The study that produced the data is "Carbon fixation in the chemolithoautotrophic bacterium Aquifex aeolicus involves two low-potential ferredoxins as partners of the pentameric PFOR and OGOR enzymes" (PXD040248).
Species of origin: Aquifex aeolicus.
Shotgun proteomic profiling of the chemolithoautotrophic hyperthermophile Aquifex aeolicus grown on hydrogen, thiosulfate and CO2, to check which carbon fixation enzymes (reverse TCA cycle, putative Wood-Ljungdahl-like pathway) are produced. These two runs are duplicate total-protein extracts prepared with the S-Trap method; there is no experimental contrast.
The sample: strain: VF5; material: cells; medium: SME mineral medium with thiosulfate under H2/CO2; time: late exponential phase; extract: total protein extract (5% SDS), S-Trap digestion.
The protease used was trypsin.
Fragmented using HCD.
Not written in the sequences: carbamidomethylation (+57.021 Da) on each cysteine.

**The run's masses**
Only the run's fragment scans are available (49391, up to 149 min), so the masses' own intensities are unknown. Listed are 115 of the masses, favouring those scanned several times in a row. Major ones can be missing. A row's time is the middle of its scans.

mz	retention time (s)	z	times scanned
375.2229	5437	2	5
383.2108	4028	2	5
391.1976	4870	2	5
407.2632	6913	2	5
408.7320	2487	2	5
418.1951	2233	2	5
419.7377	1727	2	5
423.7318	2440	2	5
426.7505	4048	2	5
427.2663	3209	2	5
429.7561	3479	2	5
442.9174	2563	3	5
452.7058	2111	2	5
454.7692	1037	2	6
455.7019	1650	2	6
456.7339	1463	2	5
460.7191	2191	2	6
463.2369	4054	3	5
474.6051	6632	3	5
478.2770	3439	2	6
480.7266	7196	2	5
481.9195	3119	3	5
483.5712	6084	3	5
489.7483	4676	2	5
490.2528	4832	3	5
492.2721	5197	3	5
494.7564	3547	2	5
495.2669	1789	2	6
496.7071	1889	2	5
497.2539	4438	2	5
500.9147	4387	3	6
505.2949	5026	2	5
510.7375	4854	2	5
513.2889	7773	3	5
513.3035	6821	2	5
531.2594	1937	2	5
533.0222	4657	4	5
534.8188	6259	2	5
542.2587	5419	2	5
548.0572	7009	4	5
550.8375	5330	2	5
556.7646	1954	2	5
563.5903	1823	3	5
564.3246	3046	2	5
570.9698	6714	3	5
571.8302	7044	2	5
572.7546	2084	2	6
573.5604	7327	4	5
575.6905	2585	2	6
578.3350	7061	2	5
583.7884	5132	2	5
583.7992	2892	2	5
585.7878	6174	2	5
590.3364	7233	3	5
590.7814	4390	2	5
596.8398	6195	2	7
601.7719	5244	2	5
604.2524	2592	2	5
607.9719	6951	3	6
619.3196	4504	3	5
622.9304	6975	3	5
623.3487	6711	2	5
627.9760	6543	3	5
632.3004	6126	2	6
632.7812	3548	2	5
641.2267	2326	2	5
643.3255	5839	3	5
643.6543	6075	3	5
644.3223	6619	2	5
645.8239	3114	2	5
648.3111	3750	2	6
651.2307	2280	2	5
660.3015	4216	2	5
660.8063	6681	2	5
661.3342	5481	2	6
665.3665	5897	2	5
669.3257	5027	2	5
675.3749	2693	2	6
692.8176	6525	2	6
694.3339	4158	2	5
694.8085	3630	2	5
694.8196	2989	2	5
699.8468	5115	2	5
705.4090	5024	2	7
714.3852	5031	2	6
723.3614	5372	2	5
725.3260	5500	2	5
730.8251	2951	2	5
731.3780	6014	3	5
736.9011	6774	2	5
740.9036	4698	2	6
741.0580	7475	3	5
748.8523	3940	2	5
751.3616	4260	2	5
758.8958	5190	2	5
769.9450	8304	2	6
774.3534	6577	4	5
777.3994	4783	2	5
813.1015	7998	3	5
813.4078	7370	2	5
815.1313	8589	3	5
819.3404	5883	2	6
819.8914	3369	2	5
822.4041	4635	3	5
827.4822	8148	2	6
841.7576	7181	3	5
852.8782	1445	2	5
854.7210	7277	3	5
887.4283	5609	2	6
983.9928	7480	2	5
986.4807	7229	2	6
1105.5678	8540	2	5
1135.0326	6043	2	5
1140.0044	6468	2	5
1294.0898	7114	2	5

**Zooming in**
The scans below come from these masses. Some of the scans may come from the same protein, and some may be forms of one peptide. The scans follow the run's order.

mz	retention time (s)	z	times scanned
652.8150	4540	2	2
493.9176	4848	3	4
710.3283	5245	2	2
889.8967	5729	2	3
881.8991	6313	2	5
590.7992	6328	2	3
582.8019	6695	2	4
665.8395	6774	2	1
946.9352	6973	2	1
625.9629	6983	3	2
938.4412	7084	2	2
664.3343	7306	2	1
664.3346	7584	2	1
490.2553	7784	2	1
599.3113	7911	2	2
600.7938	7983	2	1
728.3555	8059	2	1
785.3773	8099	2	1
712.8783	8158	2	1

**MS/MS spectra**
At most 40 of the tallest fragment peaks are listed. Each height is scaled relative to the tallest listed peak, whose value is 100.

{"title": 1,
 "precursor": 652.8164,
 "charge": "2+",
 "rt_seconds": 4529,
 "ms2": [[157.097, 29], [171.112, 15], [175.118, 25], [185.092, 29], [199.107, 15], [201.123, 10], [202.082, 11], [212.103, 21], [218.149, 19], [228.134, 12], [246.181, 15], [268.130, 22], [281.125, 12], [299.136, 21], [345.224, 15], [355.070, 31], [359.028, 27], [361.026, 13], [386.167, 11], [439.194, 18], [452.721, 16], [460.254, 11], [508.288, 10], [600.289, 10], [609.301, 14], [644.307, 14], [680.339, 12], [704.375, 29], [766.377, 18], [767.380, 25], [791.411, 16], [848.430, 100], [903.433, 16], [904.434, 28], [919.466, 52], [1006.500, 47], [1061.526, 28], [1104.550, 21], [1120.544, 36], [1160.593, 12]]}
Shortlist: {"SPNSAGSMIDAVR": 0.99}
Protein: Myo-inositol-1-phosphate synthase GAPDH-like domain-containing protein (aq_1763, O67641)
Marked peaks:
175.118	y1
345.224	y3
460.254	y4
704.375	y6
791.411	y7
848.430	y8
919.466	y9
1006.500	y10
1120.544	y11
609.301	y12^2
185.092	b2
299.136	b3
386.167	b4
600.289	y12-18^2
281.125	b3-18
439.194	b5-18
157.097	a2
644.307	precursor-17^2
171.112	int(AV)
202.082	int(NS)
212.103	int(PN)

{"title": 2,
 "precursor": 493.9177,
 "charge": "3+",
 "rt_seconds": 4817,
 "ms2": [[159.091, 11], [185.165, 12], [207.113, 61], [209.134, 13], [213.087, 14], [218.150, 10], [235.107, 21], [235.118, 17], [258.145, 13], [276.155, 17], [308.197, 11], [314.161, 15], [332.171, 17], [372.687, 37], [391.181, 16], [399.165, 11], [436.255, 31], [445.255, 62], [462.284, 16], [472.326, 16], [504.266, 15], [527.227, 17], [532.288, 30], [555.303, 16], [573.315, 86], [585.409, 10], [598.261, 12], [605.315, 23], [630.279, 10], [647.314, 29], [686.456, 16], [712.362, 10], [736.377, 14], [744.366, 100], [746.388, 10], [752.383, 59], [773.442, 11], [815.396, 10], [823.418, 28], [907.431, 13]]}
Shortlist: {"HPPIQYPDWQAK": 0.99}
Protein: Myo-inositol-1-phosphate synthase GAPDH-like domain-containing protein (aq_1763, O67641)
Marked peaks:
218.150	y2
532.288	y4
647.314	y5
744.366	y6
372.687	y6^2
907.431	y7
235.118	b2
332.171	b3
445.255	b4
573.315	b5
736.377	b6
314.161	b3-18
555.303	b5-18
213.087	int(PD)
308.197	int(PPI)
399.165	int(PDW)
436.255	int(PPIQ)
527.227	int(PDWQ)
598.261	int(PDWQA)
159.091	imm. W
Probably mixed in: YAFTIDEK (2+), giving b2 235.107, y2 276.155, y3 391.181, y4 504.266, y5 605.315, y6 752.383, y7 823.418

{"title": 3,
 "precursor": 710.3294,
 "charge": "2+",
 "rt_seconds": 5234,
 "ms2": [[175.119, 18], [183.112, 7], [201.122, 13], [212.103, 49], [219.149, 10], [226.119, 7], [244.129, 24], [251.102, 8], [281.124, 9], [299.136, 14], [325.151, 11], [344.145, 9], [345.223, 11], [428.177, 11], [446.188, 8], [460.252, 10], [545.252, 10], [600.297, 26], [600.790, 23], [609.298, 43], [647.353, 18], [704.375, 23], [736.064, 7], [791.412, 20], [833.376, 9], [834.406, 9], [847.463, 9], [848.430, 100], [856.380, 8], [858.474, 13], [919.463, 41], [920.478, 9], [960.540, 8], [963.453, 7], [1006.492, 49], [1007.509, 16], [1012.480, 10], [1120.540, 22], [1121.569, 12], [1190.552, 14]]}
Compared with scan 1, the neutral mass is about 115.03 Da heavier. Recurring here: scan 1's y4, y6, y7, y8, y9, y10, y11 and y12^2.
Shortlist: {"DSPNSAGSMIDAVR": 0.99}
Protein: Myo-inositol-1-phosphate synthase GAPDH-like domain-containing protein (aq_1763, O67641)
Marked peaks:
175.119	y1
345.223	y3
460.252	y4
704.375	y6
791.412	y7
848.430	y8
919.463	y9
1006.492	y10
1120.540	y11
609.298	y12^2
600.297	y12-18^2
600.790	y12-17^2
212.103	int(PN)
281.124	int(SPN-18)
299.136	int(SPN)

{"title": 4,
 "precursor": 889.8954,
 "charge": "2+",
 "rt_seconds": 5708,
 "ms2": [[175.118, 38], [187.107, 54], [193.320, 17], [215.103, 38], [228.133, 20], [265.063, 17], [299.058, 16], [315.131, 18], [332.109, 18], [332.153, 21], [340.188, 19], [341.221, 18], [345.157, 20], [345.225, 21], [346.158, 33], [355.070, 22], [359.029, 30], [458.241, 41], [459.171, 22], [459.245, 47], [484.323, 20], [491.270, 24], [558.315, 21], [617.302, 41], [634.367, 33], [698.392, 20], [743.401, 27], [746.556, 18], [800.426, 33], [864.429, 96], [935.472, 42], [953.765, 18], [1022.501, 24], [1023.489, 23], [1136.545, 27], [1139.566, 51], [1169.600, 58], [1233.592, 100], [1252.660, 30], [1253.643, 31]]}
Shortlist: {"DVEDSPNSAGSM(+15.99)IDAVR": 0.99}
Protein: Myo-inositol-1-phosphate synthase GAPDH-like domain-containing protein (aq_1763, O67641)
Marked peaks:
175.118	y1
345.225	y3
864.429	y8
935.472	y9
1022.501	y10
1136.545	y11
1233.592	y12
617.302	y12^2
215.103	b2
459.171	b4
800.426	y8-64
1169.600	y12-64
187.107	a2
332.109	int(EDS)

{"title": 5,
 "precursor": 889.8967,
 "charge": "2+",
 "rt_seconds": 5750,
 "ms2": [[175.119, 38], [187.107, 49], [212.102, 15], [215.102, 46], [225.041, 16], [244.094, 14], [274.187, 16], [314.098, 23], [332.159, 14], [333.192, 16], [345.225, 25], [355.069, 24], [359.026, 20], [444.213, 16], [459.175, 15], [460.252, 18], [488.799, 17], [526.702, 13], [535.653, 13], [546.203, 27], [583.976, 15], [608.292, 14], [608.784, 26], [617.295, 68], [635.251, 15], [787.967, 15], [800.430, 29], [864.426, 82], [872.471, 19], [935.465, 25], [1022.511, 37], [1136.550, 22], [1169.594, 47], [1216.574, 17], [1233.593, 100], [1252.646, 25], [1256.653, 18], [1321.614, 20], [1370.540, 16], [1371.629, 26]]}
Same precursor as scan 4. Recurring here: that scan's y1, y3, y8, y9, y10, y11, y12 and y12^2.
Shortlist: {"DVEDSPNSAGSM(+15.99)IDAVR": 0.99}
Protein: Myo-inositol-1-phosphate synthase GAPDH-like domain-containing protein (aq_1763, O67641)
Marked peaks:
175.119	y1
274.187	y2
345.225	y3
460.252	y4
864.426	y8
935.465	y9
1022.511	y10
1136.550	y11
1233.593	y12
617.295	y12^2
215.102	b2
459.175	b4
546.203	b5
800.430	y8-64
1169.594	y12-64
1216.574	y12-17
608.292	y12-18^2
608.784	y12-17^2
187.107	a2
212.102	int(PN)

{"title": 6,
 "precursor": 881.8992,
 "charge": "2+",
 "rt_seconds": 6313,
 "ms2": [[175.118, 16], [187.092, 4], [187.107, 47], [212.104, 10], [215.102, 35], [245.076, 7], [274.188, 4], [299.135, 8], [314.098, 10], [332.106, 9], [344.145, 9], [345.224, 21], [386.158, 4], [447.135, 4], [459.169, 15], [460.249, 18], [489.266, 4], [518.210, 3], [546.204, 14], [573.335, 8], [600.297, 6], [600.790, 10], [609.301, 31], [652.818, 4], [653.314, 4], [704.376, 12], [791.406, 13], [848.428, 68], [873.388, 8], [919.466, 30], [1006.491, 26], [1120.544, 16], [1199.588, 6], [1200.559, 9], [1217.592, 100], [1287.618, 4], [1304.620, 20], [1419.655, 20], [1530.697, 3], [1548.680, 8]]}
Against scan 4, the neutral mass is about 15.99 Da lighter. The peaks in common include scan 4's b2, b4, y1 and y3. Shifted by that mass: scan 4's y8 to 848.428, y9 to 919.466, y10 to 1006.491, y11 to 1120.544, y12 to 1217.592.
Shortlist: {"DVEDSPNSAGSMIDAVR": 0.99}
Protein: Myo-inositol-1-phosphate synthase GAPDH-like domain-containing protein (aq_1763, O67641)
Marked peaks:
175.118	y1
274.188	y2
345.224	y3
460.249	y4
573.335	y5
704.376	y6
791.406	y7
848.428	y8
919.466	y9
1006.491	y10
1120.544	y11
1217.592	y12
609.301	y12^2
1304.620	y13
652.818	y13^2
1419.655	y14
1548.680	y15
215.102	b2
344.145	b3
459.169	b4
546.204	b5
1199.588	y12-18
1200.559	y12-17
600.297	y12-18^2
600.790	y12-17^2
1530.697	y15-18
187.107	a2
518.210	a5
873.388	precursor-17^2
212.104	int(PN)
245.076	int(ED)
299.135	int(SPN)
314.098	int(EDS-18)
332.106	int(EDS)
653.314	y13^2 M+1

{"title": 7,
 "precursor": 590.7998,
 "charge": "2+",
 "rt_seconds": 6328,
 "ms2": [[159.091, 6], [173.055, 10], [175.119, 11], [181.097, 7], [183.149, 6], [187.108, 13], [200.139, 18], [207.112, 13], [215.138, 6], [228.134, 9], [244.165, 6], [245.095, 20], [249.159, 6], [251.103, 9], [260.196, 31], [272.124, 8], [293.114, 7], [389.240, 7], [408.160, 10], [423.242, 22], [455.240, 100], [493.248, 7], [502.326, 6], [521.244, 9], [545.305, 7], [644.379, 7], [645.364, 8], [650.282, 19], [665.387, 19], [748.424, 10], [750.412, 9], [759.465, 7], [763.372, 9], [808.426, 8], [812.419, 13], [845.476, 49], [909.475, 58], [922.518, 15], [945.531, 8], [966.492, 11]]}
Shortlist: {"GDVPM(+15.99)YIELK": 0.99}
Protein: Myo-inositol-1-phosphate synthase GAPDH-like domain-containing protein (aq_1763, O67641)
Marked peaks:
260.196	y2
389.240	y3
502.326	y4
665.387	y5
812.419	y6
909.475	y7
455.240	y7^2
173.055	b2
272.124	b3
748.424	y6-64
845.476	y7-64
423.242	y7-64^2
245.095	int(PM(+15.99))
408.160	int(PM(+15.99)Y)
521.244	int(PM(+15.99)YI)
650.282	int(PM(+15.99)YIE)
763.372	int(PM(+15.99)YIEL)

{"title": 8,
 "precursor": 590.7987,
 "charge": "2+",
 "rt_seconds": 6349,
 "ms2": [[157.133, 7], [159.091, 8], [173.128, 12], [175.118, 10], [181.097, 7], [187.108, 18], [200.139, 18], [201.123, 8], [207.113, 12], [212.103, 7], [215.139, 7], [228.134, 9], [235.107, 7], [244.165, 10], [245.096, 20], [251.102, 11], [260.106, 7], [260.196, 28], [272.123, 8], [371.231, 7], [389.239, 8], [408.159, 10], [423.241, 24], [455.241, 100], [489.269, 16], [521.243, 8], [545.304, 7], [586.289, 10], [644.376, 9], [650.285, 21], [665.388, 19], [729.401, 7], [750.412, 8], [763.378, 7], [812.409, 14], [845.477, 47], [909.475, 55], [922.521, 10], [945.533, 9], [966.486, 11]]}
The same precursor as scan 7 and at about the same time. Recurring here: that scan's b3, y2, y3, y5, y7 and y7^2.
Shortlist: {"GDVPM(+15.99)YIELK": 0.99}
Protein: Myo-inositol-1-phosphate synthase GAPDH-like domain-containing protein (aq_1763, O67641)
Marked peaks:
260.196	y2
389.239	y3
665.388	y5
909.475	y7
455.241	y7^2
272.123	b3
371.231	y3-18
845.477	y7-64
423.241	y7-64^2
408.159	int(PM(+15.99)Y)
521.243	int(PM(+15.99)YI)
650.285	int(PM(+15.99)YIE)

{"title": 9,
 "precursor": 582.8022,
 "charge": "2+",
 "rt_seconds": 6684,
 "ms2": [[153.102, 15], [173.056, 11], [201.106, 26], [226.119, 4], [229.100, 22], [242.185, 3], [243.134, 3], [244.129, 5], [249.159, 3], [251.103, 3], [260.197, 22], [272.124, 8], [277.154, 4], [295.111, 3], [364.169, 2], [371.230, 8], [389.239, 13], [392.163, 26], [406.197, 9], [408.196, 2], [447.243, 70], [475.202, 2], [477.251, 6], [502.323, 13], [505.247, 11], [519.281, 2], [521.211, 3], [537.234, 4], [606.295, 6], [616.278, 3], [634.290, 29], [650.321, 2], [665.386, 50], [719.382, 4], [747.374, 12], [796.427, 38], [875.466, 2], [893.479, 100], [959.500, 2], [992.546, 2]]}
Compared with scan 8, the neutral mass is about 15.99 Da lighter. Shared peaks include that scan's b3, y2, y3 and y5. Shifted by that mass, divided by the ion's charge: that scan's y7 to 893.479, y7^2 to 447.243.
Shortlist: {"GDVPMYIELK": 0.99}
Protein: Myo-inositol-1-phosphate synthase GAPDH-like domain-containing protein (aq_1763, O67641)
Marked peaks:
260.197	y2
389.239	y3
502.323	y4
665.386	y5
796.427	y6
893.479	y7
447.243	y7^2
992.546	y8
173.056	b2
272.124	b3
242.185	y2-18
371.230	y3-18
875.466	y7-18
244.129	a3
201.106	int(PM-28)
229.100	int(PM)
243.134	int(IE)
249.159	int(YI-28)
277.154	int(YI)
295.111	int(MY)
392.163	int(PMY)
406.197	int(YIE)
408.196	int(MYI)
505.247	int(PMYI)
519.281	int(YIEL)
537.234	int(MYIE)
634.290	int(PMYIE)
747.374	int(PMYIEL)

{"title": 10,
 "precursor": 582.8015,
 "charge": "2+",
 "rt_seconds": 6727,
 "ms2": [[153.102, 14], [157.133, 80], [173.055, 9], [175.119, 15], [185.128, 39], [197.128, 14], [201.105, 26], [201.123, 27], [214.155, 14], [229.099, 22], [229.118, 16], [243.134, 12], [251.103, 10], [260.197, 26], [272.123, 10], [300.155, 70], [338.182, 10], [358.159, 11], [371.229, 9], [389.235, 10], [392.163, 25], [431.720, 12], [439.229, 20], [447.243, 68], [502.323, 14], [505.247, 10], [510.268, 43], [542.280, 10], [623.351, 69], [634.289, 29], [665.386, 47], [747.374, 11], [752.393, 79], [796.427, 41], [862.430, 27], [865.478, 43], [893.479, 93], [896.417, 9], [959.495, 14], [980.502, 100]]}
Same precursor as scan 9. Shared peaks include scan 9's b3, y2, y3, y4, y5, y6, y7 and y7^2.
Shortlist: {"GDVPMYIELK": 0.99}
Protein: Myo-inositol-1-phosphate synthase GAPDH-like domain-containing protein (aq_1763, O67641)
Marked peaks:
260.197	y2
389.235	y3
502.323	y4
665.386	y5
796.427	y6
893.479	y7
447.243	y7^2
173.055	b2
272.123	b3
371.229	y3-18
392.163	int(PMY)
505.247	int(PMYI)
634.289	int(PMYIE)
747.374	int(PMYIEL)

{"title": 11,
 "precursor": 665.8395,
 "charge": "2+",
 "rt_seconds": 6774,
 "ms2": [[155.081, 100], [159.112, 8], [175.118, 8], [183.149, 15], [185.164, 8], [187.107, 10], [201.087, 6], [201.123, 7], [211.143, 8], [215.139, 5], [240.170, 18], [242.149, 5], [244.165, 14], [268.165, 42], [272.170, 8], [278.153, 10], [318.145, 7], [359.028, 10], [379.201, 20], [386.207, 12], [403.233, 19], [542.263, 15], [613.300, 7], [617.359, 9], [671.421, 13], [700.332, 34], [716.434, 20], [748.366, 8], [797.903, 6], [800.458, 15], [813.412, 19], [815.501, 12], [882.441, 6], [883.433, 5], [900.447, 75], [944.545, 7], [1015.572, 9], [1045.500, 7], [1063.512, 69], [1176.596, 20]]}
Shortlist: {"GPLYSISAYTMK": 0.99}
Protein: Myo-inositol-1-phosphate synthase GAPDH-like domain-containing protein (aq_1763, O67641)
Marked peaks:
278.153	y2
379.201	y3
542.263	y4
613.300	y5
700.332	y6
813.412	y7
900.447	y8
1063.512	y9
1176.596	y10
155.081	b2
268.165	b3
882.441	y8-18
1045.500	y9-18
240.170	a3
183.149	int(PL-28)
201.123	int(SI)
211.143	int(PL)

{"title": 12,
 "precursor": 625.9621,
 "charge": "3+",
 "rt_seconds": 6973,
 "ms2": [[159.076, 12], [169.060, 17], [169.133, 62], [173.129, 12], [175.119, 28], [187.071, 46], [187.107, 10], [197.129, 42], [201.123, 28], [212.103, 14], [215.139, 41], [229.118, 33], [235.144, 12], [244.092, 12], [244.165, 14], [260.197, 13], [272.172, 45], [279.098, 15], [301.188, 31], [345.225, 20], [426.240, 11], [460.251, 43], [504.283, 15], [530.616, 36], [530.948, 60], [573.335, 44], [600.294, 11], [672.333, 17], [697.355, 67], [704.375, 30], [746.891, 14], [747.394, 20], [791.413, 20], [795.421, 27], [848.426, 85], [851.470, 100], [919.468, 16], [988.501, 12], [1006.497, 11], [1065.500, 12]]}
Against scan 6, the neutral mass is about 113.08 Da heavier. Shared peaks include scan 6's y3, y4, y5, y6, y7, y8, y9 and y10.
Shortlist: {"LDVEDSPNSAGSMIDAVR": 0.99}
Protein: Myo-inositol-1-phosphate synthase GAPDH-like domain-containing protein (aq_1763, O67641)
Marked peaks:
175.119	y1
345.225	y3
460.251	y4
573.335	y5
704.375	y6
791.413	y7
848.426	y8
919.468	y9
1006.497	y10
229.118	b2
600.294	y12-18^2
201.123	a2

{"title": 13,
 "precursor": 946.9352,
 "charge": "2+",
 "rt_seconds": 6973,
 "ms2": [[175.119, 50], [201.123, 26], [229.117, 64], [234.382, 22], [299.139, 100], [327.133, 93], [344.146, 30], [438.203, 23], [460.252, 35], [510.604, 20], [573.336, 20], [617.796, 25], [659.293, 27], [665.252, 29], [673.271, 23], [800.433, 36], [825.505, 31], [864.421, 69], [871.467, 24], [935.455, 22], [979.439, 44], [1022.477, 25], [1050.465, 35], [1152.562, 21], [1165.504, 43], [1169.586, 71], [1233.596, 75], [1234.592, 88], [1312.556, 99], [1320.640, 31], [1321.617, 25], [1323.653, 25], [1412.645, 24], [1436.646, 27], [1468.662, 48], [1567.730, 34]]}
Compared with scan 12, this peptide measures about 16.99 Da heavier. Shared peaks include scan 12's b2, y1, y4 and y5.
Shortlist: {"LDVEDSPN(+0.98)SAGSM(+15.99)IDAVR": 0.90}
Protein: Myo-inositol-1-phosphate synthase GAPDH-like domain-containing protein (aq_1763, O67641)
Marked peaks:
175.119	y1
460.252	y4
573.336	y5
864.421	y8
935.455	y9
1022.477	y10
1234.592	y12
617.796	y12^2
1321.617	y13
1436.646	y14
229.117	b2
659.293	b6
871.467	y9-64
201.123	a2
344.146	int(DVE)

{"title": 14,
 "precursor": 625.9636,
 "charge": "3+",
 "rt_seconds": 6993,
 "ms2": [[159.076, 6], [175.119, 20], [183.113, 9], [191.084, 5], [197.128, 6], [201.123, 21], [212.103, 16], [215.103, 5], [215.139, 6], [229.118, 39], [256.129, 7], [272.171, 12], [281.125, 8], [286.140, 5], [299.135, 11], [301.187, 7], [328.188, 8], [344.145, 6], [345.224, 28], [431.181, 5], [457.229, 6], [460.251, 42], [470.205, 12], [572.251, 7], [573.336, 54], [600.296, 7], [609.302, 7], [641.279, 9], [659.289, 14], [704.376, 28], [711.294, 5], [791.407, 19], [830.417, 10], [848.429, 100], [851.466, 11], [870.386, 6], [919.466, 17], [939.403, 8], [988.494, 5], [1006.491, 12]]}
Same precursor as scan 12 and at about the same time. Shared peaks include that scan's y3, y4, y5, y6, y7, y8, y9 and y10.
Shortlist: {"LDVEDSPNSAGSMIDAVR": 0.99}
Protein: Myo-inositol-1-phosphate synthase GAPDH-like domain-containing protein (aq_1763, O67641)
Marked peaks:
175.119	y1
345.224	y3
460.251	y4
573.336	y5
704.376	y6
791.407	y7
848.429	y8
919.466	y9
1006.491	y10
609.302	y12^2
229.118	b2
328.188	b3
457.229	b4
572.251	b5
659.289	b6
870.386	b8
830.417	y8-18
988.494	y10-18
600.296	y12-18^2
641.279	b6-18
939.403	b9-18
201.123	a2
159.076	int(SA)
212.103	int(PN)
215.103	int(DV)
281.125	int(SPN-18)
286.140	int(DAV)
299.135	int(SPN)
344.145	int(DVE)

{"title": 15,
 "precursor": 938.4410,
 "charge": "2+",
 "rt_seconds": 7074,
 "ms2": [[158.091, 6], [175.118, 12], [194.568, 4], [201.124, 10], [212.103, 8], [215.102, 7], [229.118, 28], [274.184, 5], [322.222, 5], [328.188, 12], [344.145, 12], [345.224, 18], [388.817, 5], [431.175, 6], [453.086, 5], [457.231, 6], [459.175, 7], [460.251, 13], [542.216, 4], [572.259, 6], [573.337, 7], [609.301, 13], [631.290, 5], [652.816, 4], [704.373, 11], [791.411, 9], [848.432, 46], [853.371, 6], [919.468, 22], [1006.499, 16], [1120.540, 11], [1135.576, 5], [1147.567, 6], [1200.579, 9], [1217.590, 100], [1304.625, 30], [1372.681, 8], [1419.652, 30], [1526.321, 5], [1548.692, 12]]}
Same neutral mass as scan 14, at another charge. Shared peaks include that scan's y4, y5, y6, y7, y8, y9, y10 and y12^2.
Shortlist: {"LDVEDSPNSAGSMIDAVR": 0.99}
Protein: Myo-inositol-1-phosphate synthase GAPDH-like domain-containing protein (aq_1763, O67641)
Marked peaks:
175.118	y1
274.184	y2
345.224	y3
460.251	y4
573.337	y5
704.373	y6
791.411	y7
848.432	y8
919.468	y9
1006.499	y10
1120.540	y11
1217.590	y12
609.301	y12^2
1304.625	y13
652.816	y13^2
1419.652	y14
1548.692	y15
229.118	b2
328.188	b3
457.231	b4
572.259	b5
158.091	y1-17
1200.579	y12-17
853.371	b8-17
201.124	a2
212.103	int(PN)
215.102	int(DV)
344.145	int(DVE)
431.175	int(VEDS)
459.175	int(DVED)

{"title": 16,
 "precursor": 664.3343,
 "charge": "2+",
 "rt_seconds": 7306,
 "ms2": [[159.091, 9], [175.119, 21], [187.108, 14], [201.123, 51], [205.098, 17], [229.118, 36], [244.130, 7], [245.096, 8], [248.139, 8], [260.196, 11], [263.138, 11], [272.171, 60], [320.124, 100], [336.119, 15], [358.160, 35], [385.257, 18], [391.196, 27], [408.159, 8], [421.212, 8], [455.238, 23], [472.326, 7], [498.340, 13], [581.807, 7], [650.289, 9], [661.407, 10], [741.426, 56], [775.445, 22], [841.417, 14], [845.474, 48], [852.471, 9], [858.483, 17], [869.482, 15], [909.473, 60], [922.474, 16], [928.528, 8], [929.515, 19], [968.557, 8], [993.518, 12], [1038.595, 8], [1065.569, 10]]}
Shortlist: {"FGDVPM(+15.99)YIELK": 0.45}
Protein: Myo-inositol-1-phosphate synthase GAPDH-like domain-containing protein (aq_1763, O67641), if the peptide is right
Marked peaks:
260.196	y2
909.473	y7
455.238	y7^2
205.098	b2
320.124	b3
845.474	y7-64
408.159	int(PM(+15.99)Y)
650.289	int(PM(+15.99)YIE)

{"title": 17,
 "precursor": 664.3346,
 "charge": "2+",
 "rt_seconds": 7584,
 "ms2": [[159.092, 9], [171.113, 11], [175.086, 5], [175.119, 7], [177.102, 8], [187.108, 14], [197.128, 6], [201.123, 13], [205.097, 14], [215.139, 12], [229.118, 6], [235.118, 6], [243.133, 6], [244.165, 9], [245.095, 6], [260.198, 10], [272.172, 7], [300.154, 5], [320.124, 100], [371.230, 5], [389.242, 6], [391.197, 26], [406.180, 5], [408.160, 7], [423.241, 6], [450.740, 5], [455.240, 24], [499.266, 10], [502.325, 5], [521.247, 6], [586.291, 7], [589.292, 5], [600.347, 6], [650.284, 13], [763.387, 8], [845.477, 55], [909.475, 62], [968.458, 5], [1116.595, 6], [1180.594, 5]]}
Compared with scan 7, this peptide measures about 147.07 Da heavier. Recurring here: scan 7's y2, y3, y4, y7 and y7^2. Moved by the same mass: scan 7's b2 to 320.124 (b3 here).
Shortlist: {"FGDVPM(+15.99)YIELK": 0.99}
Protein: Myo-inositol-1-phosphate synthase GAPDH-like domain-containing protein (aq_1763, O67641)
Marked peaks:
260.198	y2
389.242	y3
502.325	y4
909.475	y7
455.240	y7^2
1180.594	y10
205.097	b2
320.124	b3
371.230	y3-18
845.477	y7-64
423.241	y7-64^2
1116.595	y10-64
177.102	a2
197.128	int(VP)
215.139	int(IE-28)
243.133	int(IE)
245.095	int(PM(+15.99))
408.160	int(PM(+15.99)Y)
521.247	int(PM(+15.99)YI)
650.284	int(PM(+15.99)YIE)

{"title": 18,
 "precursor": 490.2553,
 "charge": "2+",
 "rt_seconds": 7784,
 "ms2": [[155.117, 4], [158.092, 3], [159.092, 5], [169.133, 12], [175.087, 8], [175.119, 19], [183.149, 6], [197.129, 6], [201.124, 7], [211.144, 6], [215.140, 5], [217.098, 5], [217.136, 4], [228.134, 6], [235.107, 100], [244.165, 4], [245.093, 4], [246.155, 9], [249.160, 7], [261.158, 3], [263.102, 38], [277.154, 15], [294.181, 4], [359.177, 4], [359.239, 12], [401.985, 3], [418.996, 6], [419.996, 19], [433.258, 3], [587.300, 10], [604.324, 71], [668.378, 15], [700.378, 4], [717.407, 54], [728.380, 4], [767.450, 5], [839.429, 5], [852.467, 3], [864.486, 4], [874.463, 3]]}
Shortlist: {"DFLNMLAR": 0.99}
Protein: Myo-inositol-1-phosphate synthase GAPDH-like domain-containing protein (aq_1763, O67641)
Marked peaks:
175.119	y1
246.155	y2
359.239	y3
604.324	y5
717.407	y6
864.486	y7
263.102	b2
158.092	y1-17
587.300	y5-17
700.378	y6-17
245.093	b2-18
235.107	a2
228.134	int(LN)
261.158	int(FL)
359.177	int(LNM)

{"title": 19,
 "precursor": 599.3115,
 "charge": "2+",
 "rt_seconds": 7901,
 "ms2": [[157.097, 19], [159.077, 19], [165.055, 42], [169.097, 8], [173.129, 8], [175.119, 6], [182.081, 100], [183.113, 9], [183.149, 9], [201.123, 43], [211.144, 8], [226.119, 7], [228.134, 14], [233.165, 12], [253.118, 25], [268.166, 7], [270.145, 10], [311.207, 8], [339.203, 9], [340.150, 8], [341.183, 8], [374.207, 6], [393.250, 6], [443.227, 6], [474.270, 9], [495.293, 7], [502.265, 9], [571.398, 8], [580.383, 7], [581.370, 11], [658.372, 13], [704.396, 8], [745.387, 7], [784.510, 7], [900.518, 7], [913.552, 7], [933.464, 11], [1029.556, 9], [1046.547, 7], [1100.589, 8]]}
Shortlist: {"GVAGPLYSISAY": 0.99}
Protein: Myo-inositol-1-phosphate synthase GAPDH-like domain-containing protein (aq_1763, O67641)
Marked peaks:
182.081	y1
253.118	y2
340.150	y3
157.097	b2
228.134	b3
495.293	b6
745.387	b8
226.119	int(AGP)
268.166	int(GPL)
339.203	int(AGPL)
374.207	int(PLY)

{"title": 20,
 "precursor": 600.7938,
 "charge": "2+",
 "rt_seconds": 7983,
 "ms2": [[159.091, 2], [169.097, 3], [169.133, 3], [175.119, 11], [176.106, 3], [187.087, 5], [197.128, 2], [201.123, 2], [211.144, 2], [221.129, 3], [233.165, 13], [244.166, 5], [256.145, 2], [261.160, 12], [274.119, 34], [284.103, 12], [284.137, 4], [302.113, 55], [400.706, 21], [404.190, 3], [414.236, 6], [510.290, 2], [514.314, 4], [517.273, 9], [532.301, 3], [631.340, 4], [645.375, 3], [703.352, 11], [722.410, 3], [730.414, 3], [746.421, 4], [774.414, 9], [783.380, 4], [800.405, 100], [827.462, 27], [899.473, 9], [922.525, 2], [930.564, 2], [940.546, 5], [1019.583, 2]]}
Shortlist: {"DWVPWLNDR": 0.99}
Protein: Myo-inositol-1-phosphate synthase GAPDH-like domain-containing protein (aq_1763, O67641)
Marked peaks:
175.119	y1
404.190	y3
517.273	y4
703.352	y5
800.405	y6
400.706	y6^2
899.473	y7
302.113	b2
783.380	y6-17
284.103	b2-18
274.119	a2
169.133	int(VP-28)
197.128	int(VP)
256.145	int(PW-28)
284.137	int(PW)
159.091	imm. W

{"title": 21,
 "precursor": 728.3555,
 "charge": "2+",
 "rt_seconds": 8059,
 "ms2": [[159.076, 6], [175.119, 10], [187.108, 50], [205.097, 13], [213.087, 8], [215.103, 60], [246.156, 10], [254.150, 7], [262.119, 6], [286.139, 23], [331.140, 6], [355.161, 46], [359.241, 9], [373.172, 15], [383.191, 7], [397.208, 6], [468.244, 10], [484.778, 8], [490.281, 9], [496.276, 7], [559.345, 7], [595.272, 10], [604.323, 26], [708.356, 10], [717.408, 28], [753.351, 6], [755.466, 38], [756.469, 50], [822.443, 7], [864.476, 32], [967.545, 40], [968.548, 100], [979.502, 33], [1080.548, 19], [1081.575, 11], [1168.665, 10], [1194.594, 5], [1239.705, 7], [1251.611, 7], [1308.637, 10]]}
Against scan 18, the neutral mass is about 476.20 Da heavier. The peaks in common include that scan's y1, y2, y3, y5, y6 and y7.
Shortlist: {"FGGNTDFLNMLAR": 0.99}
Protein: Myo-inositol-1-phosphate synthase GAPDH-like domain-containing protein (aq_1763, O67641)
Marked peaks:
175.119	y1
246.156	y2
359.241	y3
490.281	y4
604.323	y5
717.408	y6
864.476	y7
979.502	y8
1080.548	y9
1194.594	y10
1251.611	y11
1308.637	y12
205.097	b2
262.119	b3

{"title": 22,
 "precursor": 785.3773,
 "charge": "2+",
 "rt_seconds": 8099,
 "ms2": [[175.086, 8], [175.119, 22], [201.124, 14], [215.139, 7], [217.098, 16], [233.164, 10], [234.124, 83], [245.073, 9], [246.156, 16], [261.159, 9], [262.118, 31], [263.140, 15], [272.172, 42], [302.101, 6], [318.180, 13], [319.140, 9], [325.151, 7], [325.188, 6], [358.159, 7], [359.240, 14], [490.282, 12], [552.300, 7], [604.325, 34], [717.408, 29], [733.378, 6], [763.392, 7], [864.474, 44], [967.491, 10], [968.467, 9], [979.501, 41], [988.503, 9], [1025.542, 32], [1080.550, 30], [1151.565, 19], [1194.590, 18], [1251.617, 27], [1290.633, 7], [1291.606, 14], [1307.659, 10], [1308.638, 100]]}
Relative to scan 21, this peptide measures about 114.04 Da heavier. Recurring here: that scan's y5, y6, y7, y8, y9, y10, y11 and y12. Moved by the same mass: scan 21's b2 to 319.140 (b3 here).
Shortlist: {"NFGGNTDFLNMLAR": 0.99}
Protein: Myo-inositol-1-phosphate synthase GAPDH-like domain-containing protein (aq_1763, O67641)
Marked peaks:
175.119	y1
246.156	y2
359.240	y3
490.282	y4
604.325	y5
717.408	y6
864.474	y7
979.501	y8
1080.550	y9
1194.590	y10
1251.617	y11
1308.638	y12
262.118	b2
319.140	b3
1290.633	y12-18
1291.606	y12-17
234.124	a2
233.164	int(FL-28)
261.159	int(FL)

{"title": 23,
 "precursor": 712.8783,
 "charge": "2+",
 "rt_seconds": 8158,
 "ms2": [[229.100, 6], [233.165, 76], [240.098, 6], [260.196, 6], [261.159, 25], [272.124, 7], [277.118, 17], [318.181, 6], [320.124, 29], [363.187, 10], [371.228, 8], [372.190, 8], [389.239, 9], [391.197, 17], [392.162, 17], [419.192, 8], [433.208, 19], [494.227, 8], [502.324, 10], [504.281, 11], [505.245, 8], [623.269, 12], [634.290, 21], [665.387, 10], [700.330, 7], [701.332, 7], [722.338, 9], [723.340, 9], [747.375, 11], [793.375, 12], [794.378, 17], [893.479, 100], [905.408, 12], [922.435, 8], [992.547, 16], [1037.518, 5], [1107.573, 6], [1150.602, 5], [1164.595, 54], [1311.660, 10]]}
Against scan 9, the neutral mass is about 260.15 Da heavier. Recurring here: scan 9's y2, y3, y4, y5, y7 and y8. Shifted by that mass: scan 9's b2 to 433.208 (b4 here).
Shortlist: {"LFGDVPMYIELK": 0.99}
Protein: Myo-inositol-1-phosphate synthase GAPDH-like domain-containing protein (aq_1763, O67641)
Marked peaks:
260.196	y2
389.239	y3
502.324	y4
665.387	y5
893.479	y7
992.547	y8
1107.573	y9
1164.595	y10
1311.660	y11
261.159	b2
318.181	b3
433.208	b4
371.228	y3-18
233.165	a2
229.100	int(PM)
272.124	int(GDV)
320.124	int(FGD)
392.162	int(PMY)
419.192	int(FGDV)
505.245	int(PMYI)
634.290	int(PMYIE)
747.375	int(PMYIEL)

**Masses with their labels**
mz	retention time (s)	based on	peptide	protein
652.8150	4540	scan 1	SPNSAGSMIDAVR	Myo-inositol-1-phosphate synthase GAPDH-like domain-containing protein (O67641)
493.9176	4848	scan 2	HPPIQYPDWQAK	Myo-inositol-1-phosphate synthase GAPDH-like domain-containing protein (O67641)
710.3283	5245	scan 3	DSPNSAGSMIDAVR	Myo-inositol-1-phosphate synthase GAPDH-like domain-containing protein (O67641)
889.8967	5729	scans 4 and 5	DVEDSPNSAGSM(+15.99)IDAVR	Myo-inositol-1-phosphate synthase GAPDH-like domain-containing protein (O67641)
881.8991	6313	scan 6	DVEDSPNSAGSMIDAVR	Myo-inositol-1-phosphate synthase GAPDH-like domain-containing protein (O67641)
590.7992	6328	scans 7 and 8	GDVPM(+15.99)YIELK	Myo-inositol-1-phosphate synthase GAPDH-like domain-containing protein (O67641)
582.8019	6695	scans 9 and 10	GDVPMYIELK	Myo-inositol-1-phosphate synthase GAPDH-like domain-containing protein (O67641)
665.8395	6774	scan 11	GPLYSISAYTMK	Myo-inositol-1-phosphate synthase GAPDH-like domain-containing protein (O67641)
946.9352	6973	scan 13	LDVEDSPN(+0.98)SAGSM(+15.99)IDAVR	Myo-inositol-1-phosphate synthase GAPDH-like domain-containing protein (O67641)
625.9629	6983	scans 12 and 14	LDVEDSPNSAGSMIDAVR	Myo-inositol-1-phosphate synthase GAPDH-like domain-containing protein (O67641)
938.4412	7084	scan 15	LDVEDSPNSAGSMIDAVR	Myo-inositol-1-phosphate synthase GAPDH-like domain-containing protein (O67641)
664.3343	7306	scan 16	FGDVPM(+15.99)YIELK (only a guess)	Myo-inositol-1-phosphate synthase GAPDH-like domain-containing protein (O67641), if the peptide is right
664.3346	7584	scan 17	FGDVPM(+15.99)YIELK	Myo-inositol-1-phosphate synthase GAPDH-like domain-containing protein (O67641)
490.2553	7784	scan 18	DFLNMLAR	Myo-inositol-1-phosphate synthase GAPDH-like domain-containing protein (O67641)
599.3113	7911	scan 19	GVAGPLYSISAY	Myo-inositol-1-phosphate synthase GAPDH-like domain-containing protein (O67641)
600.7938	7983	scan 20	DWVPWLNDR	Myo-inositol-1-phosphate synthase GAPDH-like domain-containing protein (O67641)
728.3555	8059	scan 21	FGGNTDFLNMLAR	Myo-inositol-1-phosphate synthase GAPDH-like domain-containing protein (O67641)
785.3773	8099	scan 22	NFGGNTDFLNMLAR	Myo-inositol-1-phosphate synthase GAPDH-like domain-containing protein (O67641)
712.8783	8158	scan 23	LFGDVPMYIELK	Myo-inositol-1-phosphate synthase GAPDH-like domain-containing protein (O67641)

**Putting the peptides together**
- Scans 1, 2, 3, 4, 5, 6, 7, 8, 9, 10, 11, 12, 13, 14, 15, 17, 18, 19, 20, 21, 22 and 23: 14 peptides of Myo-inositol-1-phosphate synthase GAPDH-like domain-containing protein (aq_1763, O67641). These scans cover residues 222-235, 268-276, 287-316 and 325-351 of its 364 residues. Scan 16 may belong here too.